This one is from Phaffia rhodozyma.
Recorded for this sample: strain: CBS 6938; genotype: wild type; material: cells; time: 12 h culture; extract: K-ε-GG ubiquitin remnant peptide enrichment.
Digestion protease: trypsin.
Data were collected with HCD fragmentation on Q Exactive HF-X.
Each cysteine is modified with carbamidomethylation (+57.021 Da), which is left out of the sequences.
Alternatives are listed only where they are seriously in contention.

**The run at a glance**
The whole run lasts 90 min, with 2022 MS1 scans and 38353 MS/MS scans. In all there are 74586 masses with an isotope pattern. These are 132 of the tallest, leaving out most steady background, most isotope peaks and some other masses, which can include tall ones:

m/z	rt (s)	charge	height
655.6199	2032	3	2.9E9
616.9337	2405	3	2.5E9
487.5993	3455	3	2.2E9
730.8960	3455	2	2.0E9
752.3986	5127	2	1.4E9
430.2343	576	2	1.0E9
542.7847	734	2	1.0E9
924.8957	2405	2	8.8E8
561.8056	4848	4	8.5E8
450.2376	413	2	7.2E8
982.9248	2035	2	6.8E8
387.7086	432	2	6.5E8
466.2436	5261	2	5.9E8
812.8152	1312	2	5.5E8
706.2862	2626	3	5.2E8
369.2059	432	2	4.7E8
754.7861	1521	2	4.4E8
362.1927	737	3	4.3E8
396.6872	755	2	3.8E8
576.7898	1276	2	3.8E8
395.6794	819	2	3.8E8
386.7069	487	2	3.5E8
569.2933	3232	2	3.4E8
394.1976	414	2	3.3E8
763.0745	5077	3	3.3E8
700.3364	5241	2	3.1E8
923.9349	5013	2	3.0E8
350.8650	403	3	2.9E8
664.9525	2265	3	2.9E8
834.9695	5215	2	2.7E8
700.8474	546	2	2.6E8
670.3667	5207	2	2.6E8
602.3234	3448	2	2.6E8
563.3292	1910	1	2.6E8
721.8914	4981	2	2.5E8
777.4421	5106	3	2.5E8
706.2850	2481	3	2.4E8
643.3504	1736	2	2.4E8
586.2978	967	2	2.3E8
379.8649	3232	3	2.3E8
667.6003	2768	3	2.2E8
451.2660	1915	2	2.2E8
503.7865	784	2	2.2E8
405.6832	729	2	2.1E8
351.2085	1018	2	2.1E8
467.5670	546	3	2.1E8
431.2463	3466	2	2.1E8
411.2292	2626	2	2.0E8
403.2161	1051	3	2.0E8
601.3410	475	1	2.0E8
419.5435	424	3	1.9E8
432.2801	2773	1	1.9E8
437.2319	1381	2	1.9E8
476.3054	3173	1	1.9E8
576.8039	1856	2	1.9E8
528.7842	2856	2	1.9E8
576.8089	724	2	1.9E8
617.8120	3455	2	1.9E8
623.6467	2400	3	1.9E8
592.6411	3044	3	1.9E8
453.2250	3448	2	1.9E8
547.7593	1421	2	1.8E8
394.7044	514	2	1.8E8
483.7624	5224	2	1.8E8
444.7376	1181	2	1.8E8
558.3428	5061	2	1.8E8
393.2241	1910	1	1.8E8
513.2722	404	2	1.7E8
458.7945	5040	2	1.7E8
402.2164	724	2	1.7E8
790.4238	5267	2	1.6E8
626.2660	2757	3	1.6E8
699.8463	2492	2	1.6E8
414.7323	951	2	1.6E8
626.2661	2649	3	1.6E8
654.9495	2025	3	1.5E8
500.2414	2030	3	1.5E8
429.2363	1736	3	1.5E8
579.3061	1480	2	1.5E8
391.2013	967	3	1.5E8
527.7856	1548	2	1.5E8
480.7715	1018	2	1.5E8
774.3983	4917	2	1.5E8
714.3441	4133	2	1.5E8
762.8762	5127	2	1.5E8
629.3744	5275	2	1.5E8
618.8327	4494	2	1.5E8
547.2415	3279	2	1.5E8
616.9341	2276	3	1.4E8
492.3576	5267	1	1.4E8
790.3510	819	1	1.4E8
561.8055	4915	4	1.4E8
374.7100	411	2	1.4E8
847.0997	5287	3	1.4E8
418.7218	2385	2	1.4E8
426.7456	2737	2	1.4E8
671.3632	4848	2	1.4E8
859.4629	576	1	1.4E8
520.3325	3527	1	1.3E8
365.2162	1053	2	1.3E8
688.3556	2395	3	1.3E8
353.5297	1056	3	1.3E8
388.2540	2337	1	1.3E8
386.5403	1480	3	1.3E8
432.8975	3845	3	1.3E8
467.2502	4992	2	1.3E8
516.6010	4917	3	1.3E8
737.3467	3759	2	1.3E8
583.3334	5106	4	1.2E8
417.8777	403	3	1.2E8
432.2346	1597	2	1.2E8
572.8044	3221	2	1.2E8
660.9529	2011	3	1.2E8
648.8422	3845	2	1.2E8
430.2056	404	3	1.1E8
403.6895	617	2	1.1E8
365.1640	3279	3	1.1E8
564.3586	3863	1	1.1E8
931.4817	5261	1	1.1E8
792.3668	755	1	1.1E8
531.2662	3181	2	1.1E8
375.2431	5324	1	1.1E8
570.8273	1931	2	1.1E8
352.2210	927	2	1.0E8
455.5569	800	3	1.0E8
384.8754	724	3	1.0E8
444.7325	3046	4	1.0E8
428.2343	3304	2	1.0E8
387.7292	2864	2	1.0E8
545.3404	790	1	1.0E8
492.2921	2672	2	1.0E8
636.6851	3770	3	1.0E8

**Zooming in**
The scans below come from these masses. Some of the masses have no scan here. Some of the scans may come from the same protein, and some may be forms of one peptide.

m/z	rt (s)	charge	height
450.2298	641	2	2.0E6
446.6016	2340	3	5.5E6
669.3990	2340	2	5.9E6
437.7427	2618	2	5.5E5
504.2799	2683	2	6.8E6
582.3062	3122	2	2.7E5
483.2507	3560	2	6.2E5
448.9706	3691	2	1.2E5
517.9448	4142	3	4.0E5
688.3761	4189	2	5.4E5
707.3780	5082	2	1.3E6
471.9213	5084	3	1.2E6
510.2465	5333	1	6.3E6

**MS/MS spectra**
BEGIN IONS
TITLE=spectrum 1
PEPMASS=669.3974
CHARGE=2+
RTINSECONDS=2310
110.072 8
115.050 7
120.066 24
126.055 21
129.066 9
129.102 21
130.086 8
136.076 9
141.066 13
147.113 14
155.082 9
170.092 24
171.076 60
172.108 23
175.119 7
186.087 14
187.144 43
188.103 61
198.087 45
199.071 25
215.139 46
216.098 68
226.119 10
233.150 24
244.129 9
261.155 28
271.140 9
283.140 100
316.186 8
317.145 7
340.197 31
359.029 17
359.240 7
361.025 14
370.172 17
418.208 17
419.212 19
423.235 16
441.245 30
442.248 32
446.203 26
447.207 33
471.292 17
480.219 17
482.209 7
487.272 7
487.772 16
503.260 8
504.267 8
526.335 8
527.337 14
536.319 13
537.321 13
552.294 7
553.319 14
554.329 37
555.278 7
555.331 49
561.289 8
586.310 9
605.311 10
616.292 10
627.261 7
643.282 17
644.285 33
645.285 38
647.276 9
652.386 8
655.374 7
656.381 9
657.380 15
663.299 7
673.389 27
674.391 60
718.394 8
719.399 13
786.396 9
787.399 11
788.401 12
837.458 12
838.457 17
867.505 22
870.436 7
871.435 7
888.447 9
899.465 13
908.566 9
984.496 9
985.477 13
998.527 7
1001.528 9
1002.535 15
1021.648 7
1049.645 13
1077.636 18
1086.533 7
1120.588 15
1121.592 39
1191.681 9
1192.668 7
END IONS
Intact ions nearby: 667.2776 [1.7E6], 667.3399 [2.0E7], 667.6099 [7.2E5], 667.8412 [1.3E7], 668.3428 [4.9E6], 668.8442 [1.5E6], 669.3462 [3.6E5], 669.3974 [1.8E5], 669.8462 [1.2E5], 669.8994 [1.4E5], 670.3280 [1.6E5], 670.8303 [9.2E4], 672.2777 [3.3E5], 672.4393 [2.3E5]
ID: TNTIARPLPINK, probability 98%
Ions assigned: y1 = 147.11, y2 = 261.16, y4 = 471.29, y8 = 908.57, y9 = 1021.65, b2 = 216.10, b3 = 317.15, b8 = 867.51, b10 = 1077.64, b11 = 1191.68, y1-H2O = 129.10, y1-NH3 = 130.09, y2-NH3 = 244.13, b2-H2O = 198.09, b2-NH3 = 199.07, a2 = 188.10, a10 = 1049.65

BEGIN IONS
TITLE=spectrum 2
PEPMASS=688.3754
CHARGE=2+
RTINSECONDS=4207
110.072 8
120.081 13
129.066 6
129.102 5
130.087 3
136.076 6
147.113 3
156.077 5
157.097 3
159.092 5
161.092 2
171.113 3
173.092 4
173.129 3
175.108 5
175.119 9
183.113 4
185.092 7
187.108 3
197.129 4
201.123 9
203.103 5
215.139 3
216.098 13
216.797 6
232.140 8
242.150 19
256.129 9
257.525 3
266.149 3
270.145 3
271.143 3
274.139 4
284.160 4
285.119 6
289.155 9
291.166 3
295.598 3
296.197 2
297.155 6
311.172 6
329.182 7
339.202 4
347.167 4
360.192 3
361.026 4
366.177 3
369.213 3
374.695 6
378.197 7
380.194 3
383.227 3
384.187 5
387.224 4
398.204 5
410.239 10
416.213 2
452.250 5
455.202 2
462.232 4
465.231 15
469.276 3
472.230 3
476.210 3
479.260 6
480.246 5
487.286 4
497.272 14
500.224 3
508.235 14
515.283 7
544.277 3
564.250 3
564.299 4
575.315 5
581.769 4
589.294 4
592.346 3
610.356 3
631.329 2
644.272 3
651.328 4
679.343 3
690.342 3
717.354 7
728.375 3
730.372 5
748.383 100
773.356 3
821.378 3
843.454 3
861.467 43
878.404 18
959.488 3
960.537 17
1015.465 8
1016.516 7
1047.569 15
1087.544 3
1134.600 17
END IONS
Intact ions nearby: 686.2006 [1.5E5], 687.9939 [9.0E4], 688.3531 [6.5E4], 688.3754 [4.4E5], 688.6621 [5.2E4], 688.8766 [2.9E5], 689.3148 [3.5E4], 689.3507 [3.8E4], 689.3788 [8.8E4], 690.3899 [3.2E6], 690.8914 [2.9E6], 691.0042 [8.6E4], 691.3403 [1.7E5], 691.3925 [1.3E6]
ID: GALSSVLPSVSSGSK, probability 99%
Ions assigned: y1 = 147.11, y3 = 291.17, y4 = 378.20, y5 = 465.23, y6 = 564.30, y7 = 651.33, y8 = 748.38, y8^2+ = 374.70, y9 = 861.47, y10 = 960.54, y11 = 1047.57, y12 = 1134.60, b2 = 129.07, b3 = 242.15, b4 = 329.18, b5 = 416.21, b6 = 515.28, y1-H2O = 129.10, y1-NH3 = 130.09, y3-NH3 = 274.14, y4-H2O = 360.19, y8-H2O = 730.37, y9-H2O = 843.45, b4-H2O = 311.17, b5-H2O = 398.20, b6-H2O = 497.27, b7-H2O = 610.36, a6 = 487.29, internal-PS-CO = 157.10, internal-LS-CO = 173.13, internal-LS-H2O = 183.11, internal-PS = 185.09, internal-SV = 187.11, internal-LS = 201.12, internal-PSV-H2O = 266.15, internal-PSV = 284.16, internal-LSSV = 387.22

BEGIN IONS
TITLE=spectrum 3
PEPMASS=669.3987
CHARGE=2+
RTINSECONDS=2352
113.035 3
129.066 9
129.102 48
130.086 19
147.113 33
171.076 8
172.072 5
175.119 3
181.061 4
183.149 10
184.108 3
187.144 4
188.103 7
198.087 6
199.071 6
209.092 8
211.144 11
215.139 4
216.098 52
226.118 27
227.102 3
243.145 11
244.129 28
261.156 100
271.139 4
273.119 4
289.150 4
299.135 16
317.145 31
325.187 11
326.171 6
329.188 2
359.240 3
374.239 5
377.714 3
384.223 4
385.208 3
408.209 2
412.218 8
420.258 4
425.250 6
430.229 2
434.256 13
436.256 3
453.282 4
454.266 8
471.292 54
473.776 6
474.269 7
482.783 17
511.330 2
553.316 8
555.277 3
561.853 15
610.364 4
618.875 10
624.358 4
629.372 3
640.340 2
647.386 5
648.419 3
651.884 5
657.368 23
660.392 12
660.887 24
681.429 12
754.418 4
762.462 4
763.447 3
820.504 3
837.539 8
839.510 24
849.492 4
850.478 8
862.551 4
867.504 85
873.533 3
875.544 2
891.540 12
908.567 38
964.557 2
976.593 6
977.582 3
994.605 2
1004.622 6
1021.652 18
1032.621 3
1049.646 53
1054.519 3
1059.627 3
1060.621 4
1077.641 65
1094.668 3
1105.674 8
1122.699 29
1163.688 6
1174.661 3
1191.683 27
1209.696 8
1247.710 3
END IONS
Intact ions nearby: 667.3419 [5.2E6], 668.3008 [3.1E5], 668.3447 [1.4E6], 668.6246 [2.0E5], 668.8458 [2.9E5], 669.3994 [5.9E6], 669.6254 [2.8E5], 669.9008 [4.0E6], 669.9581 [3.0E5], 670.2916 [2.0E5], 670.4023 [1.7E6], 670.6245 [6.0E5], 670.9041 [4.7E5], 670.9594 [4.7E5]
Same precursor as scan 1. Recurring here: scan 1's b8, b10, b11, y1, y2, y4, y8 and y9.
ID: TNTIARPLPINK, probability 99%
Ions assigned: y1 = 147.11, y2 = 261.16, y3 = 374.24, y4 = 471.29, y6 = 681.43, y8 = 908.57, y9 = 1021.65, y9^2+ = 511.33, y10 = 1122.70, y10^2+ = 561.85, y11^2+ = 618.88, b2 = 216.10, b3 = 317.15, b4 = 430.23, b6 = 657.37, b6^2+ = 329.19, b7 = 754.42, b7^2+ = 377.71, b8 = 867.50, b8^2+ = 434.26, b9 = 964.56, b9^2+ = 482.78, b10 = 1077.64, b11 = 1191.68, y1-H2O = 129.10, y1-NH3 = 130.09, y2-H2O = 243.15, y2-NH3 = 244.13, y4-H2O = 453.28, y4-NH3 = 454.27, y7-NH3 = 820.50, y8-NH3 = 891.54, y9-NH3 = 1004.62, y10-NH3 = 1105.67, y11-NH3^2+ = 610.36, b2-H2O = 198.09, b2-NH3 = 199.07, b3-H2O = 299.14, b4-H2O = 412.22, b6-NH3 = 640.34, b8-H2O = 849.49, b8-NH3 = 850.48, b8-H2O^2+ = 425.25, b9-H2O^2+ = 473.78, b9-NH3^2+ = 474.27, b10-H2O = 1059.63, b10-NH3 = 1060.62, b11-NH3 = 1174.66, a2 = 188.10, a3 = 289.15, a6 = 629.37, a8 = 839.51, a10 = 1049.65, a11 = 1163.69, prec-H2O^2+ = 660.39, prec-NH3^2+ = 660.89, internal-PL-CO = 183.15, internal-TI-CO = 187.14, internal-PL = 211.14, internal-TI = 215.14, internal-PIN = 325.19

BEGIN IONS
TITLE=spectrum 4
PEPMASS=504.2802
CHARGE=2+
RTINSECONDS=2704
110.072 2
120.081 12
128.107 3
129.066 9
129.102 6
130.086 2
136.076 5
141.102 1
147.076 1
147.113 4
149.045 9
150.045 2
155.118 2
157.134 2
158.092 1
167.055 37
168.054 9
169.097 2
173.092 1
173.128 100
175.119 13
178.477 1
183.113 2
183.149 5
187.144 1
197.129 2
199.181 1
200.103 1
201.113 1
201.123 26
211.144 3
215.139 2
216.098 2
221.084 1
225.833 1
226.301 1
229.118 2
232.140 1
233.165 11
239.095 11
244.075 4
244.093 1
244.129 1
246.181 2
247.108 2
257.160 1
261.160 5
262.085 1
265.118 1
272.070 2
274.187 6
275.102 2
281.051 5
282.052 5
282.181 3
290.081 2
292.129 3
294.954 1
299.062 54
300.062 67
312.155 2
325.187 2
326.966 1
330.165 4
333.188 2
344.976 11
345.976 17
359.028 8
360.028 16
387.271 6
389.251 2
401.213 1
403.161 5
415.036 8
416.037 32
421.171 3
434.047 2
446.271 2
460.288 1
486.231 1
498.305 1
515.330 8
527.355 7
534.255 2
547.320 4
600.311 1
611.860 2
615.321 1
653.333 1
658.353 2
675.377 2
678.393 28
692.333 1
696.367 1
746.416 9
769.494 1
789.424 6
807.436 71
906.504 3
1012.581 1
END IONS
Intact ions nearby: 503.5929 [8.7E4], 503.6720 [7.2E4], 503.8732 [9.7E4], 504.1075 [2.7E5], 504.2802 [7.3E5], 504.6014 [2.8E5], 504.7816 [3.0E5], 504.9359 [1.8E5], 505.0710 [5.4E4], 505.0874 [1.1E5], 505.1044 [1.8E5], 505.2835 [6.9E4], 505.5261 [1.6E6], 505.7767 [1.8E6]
ID: TVEYQIVR, probability 99%
Ions assigned: y1 = 175.12, y2 = 274.19, y3 = 387.27, y4 = 515.33, y5 = 678.39, y6 = 807.44, y7 = 906.50, b2 = 201.12, b3 = 330.17, y1-NH3 = 158.09, y2-NH3 = 257.16, y4-NH3 = 498.31, y6-H2O = 789.42, b2-H2O = 183.11, b3-H2O = 312.16, a2 = 173.13, internal-EYQ-H2O = 403.16, internal-EYQ = 421.17, internal-EYQI = 534.26, imm Y = 136.08

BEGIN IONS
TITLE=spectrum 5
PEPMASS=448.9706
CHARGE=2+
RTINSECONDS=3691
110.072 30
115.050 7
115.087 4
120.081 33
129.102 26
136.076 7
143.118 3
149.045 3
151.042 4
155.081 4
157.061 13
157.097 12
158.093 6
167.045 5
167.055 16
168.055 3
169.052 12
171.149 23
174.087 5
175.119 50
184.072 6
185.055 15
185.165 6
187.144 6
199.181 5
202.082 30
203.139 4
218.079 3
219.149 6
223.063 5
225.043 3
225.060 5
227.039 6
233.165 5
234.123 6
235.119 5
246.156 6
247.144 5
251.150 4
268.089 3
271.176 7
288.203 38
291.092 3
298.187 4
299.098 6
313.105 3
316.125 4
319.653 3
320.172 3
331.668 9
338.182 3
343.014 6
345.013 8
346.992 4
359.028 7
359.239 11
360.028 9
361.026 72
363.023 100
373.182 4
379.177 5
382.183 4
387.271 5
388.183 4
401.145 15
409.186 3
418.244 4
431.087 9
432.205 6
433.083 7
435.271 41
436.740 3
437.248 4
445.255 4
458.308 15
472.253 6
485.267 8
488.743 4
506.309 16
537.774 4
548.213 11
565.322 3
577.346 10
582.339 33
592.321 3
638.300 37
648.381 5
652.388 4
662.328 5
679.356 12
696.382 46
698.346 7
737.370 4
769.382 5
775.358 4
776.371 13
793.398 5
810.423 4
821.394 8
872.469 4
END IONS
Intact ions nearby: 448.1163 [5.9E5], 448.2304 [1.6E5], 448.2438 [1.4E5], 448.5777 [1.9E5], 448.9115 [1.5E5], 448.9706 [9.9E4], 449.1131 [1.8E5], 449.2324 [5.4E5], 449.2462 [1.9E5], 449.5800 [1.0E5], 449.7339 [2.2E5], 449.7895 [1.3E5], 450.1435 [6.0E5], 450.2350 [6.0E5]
ID: unknown
Seems to contain ions of: TDRVPEAAFLAR/3 at m/z 449.25, with y1 = 175.12, y2 = 246.16, y3 = 359.24, b3 = 373.18, b4 = 472.25, y4 = 506.31, y5 = 577.35, y6 = 648.38, b6 = 698.35, b7 = 769.38

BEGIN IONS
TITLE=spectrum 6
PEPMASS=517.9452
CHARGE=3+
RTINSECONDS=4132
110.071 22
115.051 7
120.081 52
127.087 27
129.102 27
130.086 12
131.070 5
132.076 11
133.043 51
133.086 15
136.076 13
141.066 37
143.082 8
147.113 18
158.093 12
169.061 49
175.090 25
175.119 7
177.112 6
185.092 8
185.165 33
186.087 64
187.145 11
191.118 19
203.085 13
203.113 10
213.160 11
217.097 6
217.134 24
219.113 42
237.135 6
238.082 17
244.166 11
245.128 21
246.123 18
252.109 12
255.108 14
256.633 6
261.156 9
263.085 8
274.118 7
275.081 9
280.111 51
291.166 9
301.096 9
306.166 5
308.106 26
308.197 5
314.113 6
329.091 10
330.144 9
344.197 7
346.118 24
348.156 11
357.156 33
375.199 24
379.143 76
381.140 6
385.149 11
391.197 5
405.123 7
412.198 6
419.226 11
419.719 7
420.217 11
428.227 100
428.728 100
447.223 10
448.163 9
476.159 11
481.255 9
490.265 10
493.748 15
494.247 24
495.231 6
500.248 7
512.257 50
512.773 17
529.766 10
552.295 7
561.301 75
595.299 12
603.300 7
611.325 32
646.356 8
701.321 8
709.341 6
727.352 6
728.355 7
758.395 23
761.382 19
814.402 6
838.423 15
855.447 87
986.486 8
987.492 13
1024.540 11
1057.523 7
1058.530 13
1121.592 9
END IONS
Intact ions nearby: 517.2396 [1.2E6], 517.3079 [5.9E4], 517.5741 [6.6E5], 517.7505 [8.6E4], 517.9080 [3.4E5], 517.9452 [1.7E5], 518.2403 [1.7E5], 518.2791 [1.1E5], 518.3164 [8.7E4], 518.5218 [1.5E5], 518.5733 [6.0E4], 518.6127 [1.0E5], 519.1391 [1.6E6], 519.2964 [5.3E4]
ID: VLSMPPIINSEHSK, probability 90%
Ions assigned: y1 = 147.11, y4 = 500.25, y6 = 701.32, y7 = 814.40, y9 = 1024.54, y9^2+ = 512.77, y10 = 1121.59, y10^2+ = 561.30, b2 = 213.16, y1-H2O = 129.10, y1-NH3 = 130.09, y10-H2O^2+ = 552.30, a2 = 185.17, imm H = 110.07
Probably mixed in: ANCFAMPFVHNNK/3 at m/z 517.24, with b2 = 186.09, y2 = 261.16, b3 = 346.12, y3 = 375.20, y4 = 512.26, y5 = 611.33, y6 = 758.40, y7 = 855.45, y8 = 986.49, y9 = 1057.52

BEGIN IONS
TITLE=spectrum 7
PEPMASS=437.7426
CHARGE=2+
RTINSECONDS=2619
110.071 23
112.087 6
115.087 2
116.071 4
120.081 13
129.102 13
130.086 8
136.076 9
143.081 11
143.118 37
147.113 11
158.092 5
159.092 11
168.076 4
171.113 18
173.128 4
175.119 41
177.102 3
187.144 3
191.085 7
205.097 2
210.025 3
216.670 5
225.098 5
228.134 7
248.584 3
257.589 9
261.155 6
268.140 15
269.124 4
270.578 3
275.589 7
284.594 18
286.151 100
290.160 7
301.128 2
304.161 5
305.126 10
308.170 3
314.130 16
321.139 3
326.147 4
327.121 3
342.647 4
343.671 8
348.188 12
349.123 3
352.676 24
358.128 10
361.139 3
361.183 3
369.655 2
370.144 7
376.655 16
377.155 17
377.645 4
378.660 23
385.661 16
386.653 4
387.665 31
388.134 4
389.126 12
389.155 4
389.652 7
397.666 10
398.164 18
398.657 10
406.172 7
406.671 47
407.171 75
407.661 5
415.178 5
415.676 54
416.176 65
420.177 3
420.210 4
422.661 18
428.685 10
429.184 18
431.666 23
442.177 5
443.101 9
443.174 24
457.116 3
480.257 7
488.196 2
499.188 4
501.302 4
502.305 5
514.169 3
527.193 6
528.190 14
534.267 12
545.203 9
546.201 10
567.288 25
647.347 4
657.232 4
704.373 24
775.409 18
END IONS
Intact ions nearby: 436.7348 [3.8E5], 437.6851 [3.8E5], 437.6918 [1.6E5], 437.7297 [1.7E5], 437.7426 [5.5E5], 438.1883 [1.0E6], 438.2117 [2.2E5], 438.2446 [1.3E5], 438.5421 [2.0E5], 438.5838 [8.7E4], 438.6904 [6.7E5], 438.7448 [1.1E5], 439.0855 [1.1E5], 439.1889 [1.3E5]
ID: VAGLWSNK, probability 90%
Ions assigned: y1 = 147.11, y2 = 261.16, y3 = 348.19, y4 = 534.27, y5 = 647.35, y6 = 704.37, y7 = 775.41, b2 = 171.11, b3 = 228.13, y1-H2O = 129.10, y1-NH3 = 130.09, a2 = 143.12, imm W = 159.09

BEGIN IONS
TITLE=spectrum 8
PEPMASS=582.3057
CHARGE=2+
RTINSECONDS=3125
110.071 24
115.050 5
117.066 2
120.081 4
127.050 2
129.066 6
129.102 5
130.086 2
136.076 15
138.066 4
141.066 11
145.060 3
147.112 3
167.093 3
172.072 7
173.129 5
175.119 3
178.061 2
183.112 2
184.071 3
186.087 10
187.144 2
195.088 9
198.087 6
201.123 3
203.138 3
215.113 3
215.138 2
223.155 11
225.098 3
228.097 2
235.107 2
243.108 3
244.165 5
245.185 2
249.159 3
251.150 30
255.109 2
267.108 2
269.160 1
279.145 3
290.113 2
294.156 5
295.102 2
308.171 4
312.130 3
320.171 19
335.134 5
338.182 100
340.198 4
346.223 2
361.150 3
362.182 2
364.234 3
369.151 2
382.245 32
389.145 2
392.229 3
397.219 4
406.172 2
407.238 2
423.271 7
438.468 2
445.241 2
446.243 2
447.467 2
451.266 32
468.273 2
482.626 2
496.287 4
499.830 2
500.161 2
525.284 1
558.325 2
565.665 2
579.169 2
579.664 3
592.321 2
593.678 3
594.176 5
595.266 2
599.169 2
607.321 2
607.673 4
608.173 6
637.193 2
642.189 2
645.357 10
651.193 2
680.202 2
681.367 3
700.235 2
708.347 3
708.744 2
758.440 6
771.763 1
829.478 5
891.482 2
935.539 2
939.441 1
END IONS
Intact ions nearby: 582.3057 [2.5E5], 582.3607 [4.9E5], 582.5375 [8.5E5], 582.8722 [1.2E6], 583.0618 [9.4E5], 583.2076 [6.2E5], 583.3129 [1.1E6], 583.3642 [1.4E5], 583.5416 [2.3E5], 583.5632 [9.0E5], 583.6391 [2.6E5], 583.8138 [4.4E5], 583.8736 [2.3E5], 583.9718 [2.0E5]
ID: GNYAISLSNPK, probability 90%
Ions assigned: y1 = 147.11, y2 = 244.17, y4 = 445.24, y5 = 558.33, y6 = 645.36, y7 = 758.44, y8 = 829.48, b2 = 172.07, b3 = 335.13, b4 = 406.17, y1-H2O = 129.10, y1-NH3 = 130.09, y3-H2O = 340.20, b4-NH3 = 389.15, imm Y = 136.08

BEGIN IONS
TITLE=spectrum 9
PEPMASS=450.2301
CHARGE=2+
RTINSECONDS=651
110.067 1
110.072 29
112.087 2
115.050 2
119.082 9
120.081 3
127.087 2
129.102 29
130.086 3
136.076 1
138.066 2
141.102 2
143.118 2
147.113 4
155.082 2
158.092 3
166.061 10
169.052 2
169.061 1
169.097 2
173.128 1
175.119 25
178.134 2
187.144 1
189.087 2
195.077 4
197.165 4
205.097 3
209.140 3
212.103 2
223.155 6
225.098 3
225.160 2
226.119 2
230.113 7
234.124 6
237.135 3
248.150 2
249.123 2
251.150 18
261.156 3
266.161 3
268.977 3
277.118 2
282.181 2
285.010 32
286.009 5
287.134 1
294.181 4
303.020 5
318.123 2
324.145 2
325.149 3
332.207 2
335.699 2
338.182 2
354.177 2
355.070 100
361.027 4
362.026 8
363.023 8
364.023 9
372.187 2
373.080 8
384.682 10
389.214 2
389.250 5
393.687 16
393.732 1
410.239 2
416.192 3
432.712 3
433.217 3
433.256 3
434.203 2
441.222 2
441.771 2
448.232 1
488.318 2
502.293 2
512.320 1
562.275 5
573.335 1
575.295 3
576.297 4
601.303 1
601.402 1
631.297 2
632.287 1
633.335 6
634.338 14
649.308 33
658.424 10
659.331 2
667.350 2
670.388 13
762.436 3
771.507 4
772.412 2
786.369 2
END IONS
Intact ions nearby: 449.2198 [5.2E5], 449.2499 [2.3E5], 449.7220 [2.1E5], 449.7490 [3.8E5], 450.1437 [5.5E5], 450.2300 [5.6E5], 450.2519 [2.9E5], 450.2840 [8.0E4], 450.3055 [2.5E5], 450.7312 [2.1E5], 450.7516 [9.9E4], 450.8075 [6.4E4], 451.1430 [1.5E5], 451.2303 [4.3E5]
ID: LHSNLCR, probability 99%
Ions assigned: y1 = 175.12, y3 = 448.23, y4 = 562.28, y5 = 649.31, y6 = 786.37, y6^2+ = 393.69, b2 = 251.15, b3 = 338.18, y1-NH3 = 158.09, y2-NH3 = 318.12, y5-H2O = 631.30, y5-NH3 = 632.29, y6-H2O^2+ = 384.68, a2 = 223.16, prec-H2O^2+ = 441.22, imm H = 110.07, imm R-NH3 = 112.09

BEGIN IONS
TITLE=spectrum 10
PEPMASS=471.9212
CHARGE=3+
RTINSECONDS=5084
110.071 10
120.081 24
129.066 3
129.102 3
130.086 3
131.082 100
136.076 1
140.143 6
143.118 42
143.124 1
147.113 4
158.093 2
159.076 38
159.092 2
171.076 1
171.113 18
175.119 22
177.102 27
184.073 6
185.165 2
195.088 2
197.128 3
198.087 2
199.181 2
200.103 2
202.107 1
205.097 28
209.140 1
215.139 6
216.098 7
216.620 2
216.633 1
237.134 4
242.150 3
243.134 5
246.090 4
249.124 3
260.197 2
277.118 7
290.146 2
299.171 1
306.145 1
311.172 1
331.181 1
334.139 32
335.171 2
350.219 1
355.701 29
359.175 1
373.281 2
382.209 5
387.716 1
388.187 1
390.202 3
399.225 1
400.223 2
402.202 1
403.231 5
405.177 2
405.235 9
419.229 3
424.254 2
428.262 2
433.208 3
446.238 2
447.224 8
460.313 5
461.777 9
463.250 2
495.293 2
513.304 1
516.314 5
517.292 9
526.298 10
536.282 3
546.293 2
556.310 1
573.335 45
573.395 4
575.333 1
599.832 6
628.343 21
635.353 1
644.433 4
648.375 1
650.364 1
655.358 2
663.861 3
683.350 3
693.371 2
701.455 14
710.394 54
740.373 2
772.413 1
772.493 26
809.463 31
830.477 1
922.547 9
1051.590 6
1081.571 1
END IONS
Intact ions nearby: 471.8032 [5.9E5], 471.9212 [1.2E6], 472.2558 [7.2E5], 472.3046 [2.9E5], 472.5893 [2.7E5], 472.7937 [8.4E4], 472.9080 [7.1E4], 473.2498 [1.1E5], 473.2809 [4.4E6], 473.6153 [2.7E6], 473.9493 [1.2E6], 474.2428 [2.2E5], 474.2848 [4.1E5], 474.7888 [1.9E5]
ID: SAGFEIVHGLLDR, probability 99%
Ions assigned: y1 = 175.12, y2 = 290.15, y3 = 403.23, y4 = 516.31, y5 = 573.34, y6 = 710.39, y6^2+ = 355.70, y7 = 809.46, y7^2+ = 405.24, y8 = 922.55, y8^2+ = 461.78, y9 = 1051.59, y9^2+ = 526.30, y10^2+ = 599.83, y10^3+ = 400.22, y11^2+ = 628.34, y11^3+ = 419.23, y12^2+ = 663.86, b2 = 159.08, b3 = 216.10, y1-NH3 = 158.09, y5-NH3 = 556.31, y6-NH3 = 693.37, y9-H2O^2+ = 517.29, b3-H2O = 198.09, a2 = 131.08, internal-AG = 129.07, internal-GL-CO = 143.12, internal-GL = 171.11, internal-GF-CO = 177.10, internal-HG = 195.09, internal-GF = 205.10, internal-VH-CO = 209.14, internal-EI-CO = 215.14, internal-VH = 237.13, internal-EI = 243.13, internal-FE-CO = 249.12, internal-FE = 277.12, internal-GFE = 334.14, internal-IVH = 350.22, internal-FEI = 390.20, internal-GLLD = 399.23, internal-AGFE = 405.18, internal-GFEI = 447.22, imm H = 110.07, imm F = 120.08

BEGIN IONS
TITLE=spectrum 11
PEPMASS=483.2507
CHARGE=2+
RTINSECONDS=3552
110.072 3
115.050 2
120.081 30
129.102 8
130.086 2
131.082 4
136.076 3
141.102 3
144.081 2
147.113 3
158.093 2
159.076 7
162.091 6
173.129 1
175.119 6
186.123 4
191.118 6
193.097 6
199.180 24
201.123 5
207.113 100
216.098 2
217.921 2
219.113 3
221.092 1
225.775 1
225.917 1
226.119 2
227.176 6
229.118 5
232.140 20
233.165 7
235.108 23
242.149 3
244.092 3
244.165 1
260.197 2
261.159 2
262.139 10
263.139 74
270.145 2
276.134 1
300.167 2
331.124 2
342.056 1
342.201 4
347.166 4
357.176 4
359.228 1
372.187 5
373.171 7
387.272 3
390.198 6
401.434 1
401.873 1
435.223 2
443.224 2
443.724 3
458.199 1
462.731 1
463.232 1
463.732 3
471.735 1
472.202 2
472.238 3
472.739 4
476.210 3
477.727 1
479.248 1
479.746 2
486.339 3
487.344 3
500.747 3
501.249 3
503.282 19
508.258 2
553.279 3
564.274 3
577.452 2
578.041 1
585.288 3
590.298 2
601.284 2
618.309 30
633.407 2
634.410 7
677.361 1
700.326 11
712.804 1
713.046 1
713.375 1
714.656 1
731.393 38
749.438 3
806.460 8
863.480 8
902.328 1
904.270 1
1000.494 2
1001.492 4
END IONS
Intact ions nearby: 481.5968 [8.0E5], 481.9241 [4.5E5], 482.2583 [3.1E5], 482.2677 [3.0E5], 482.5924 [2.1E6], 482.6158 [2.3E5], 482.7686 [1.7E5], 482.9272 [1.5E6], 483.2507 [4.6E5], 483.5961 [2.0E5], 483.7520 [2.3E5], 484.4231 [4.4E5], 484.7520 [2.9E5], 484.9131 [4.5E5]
ID: SFIDLQDK, probability 99%
Ions assigned: y1 = 147.11, y2 = 262.14, y3 = 390.20, y4 = 503.28, y5 = 618.31, y6 = 731.39, b2 = 235.11, y1-H2O = 129.10, y1-NH3 = 130.09, y3-H2O = 372.19, y3-NH3 = 373.17, y5-NH3 = 601.28, a2 = 207.11, internal-ID-CO = 201.12, internal-ID = 229.12, internal-FI-CO = 233.17, internal-LQ = 242.15, internal-QD = 244.09, internal-FI = 261.16, internal-IDL = 342.20, internal-DLQ = 357.18, internal-DLQD = 472.20, imm F = 120.08
Probably mixed in: TGGDFVLVR/2 at m/z 482.27, with b2 = 159.08, y1 = 175.12, b3 = 216.10, b4 = 331.12, y3 = 387.27, y4 = 486.34, y5 = 633.41

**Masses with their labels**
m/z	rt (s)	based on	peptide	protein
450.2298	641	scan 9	LHSNLCR	Phenylalanine--tRNA ligase beta subunit (A0A0F7SK82)
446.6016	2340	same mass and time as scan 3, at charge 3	TNTIARPLPINK	Phenylalanine--tRNA ligase beta subunit (A0A0F7SK82)
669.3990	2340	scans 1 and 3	TNTIARPLPINK	Phenylalanine--tRNA ligase beta subunit (A0A0F7SK82)
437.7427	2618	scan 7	VAGLWSNK	Phenylalanine--tRNA ligase beta subunit (A0A0F7SK82)
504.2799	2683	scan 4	TVEYQIVR	Phenylalanine--tRNA ligase beta subunit (A0A0F7SK82)
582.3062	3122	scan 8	GNYAISLSNPK	Phenylalanine--tRNA ligase beta subunit (A0A0F7SK82)
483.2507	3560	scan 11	SFIDLQDK	Phenylalanine--tRNA ligase beta subunit (A0A0F7SK82)
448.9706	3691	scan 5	not assigned	-
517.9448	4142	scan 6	VLSMPPIINSEHSK	Phenylalanine--tRNA ligase beta subunit (A0A0F7SK82)
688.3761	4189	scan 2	GALSSVLPSVSSGSK	Phenylalanine--tRNA ligase beta subunit (A0A0F7SK82)
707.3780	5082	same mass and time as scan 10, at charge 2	SAGFEIVHGLLDR	Phenylalanine--tRNA ligase beta subunit (A0A0F7SK82)
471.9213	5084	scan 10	SAGFEIVHGLLDR	Phenylalanine--tRNA ligase beta subunit (A0A0F7SK82)
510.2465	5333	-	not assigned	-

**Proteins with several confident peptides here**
- Scans 1, 2, 3, 4, 6, 7, 8, 9, 10 and 11: 9 peptides of Phenylalanine--tRNA ligase beta subunit (A0A0F7SK82, Phaffia rhodozyma). These scans cover residues 133-147, 225-238, 382-393, 431-449, 495-515 and 595-609 of its 644 residues.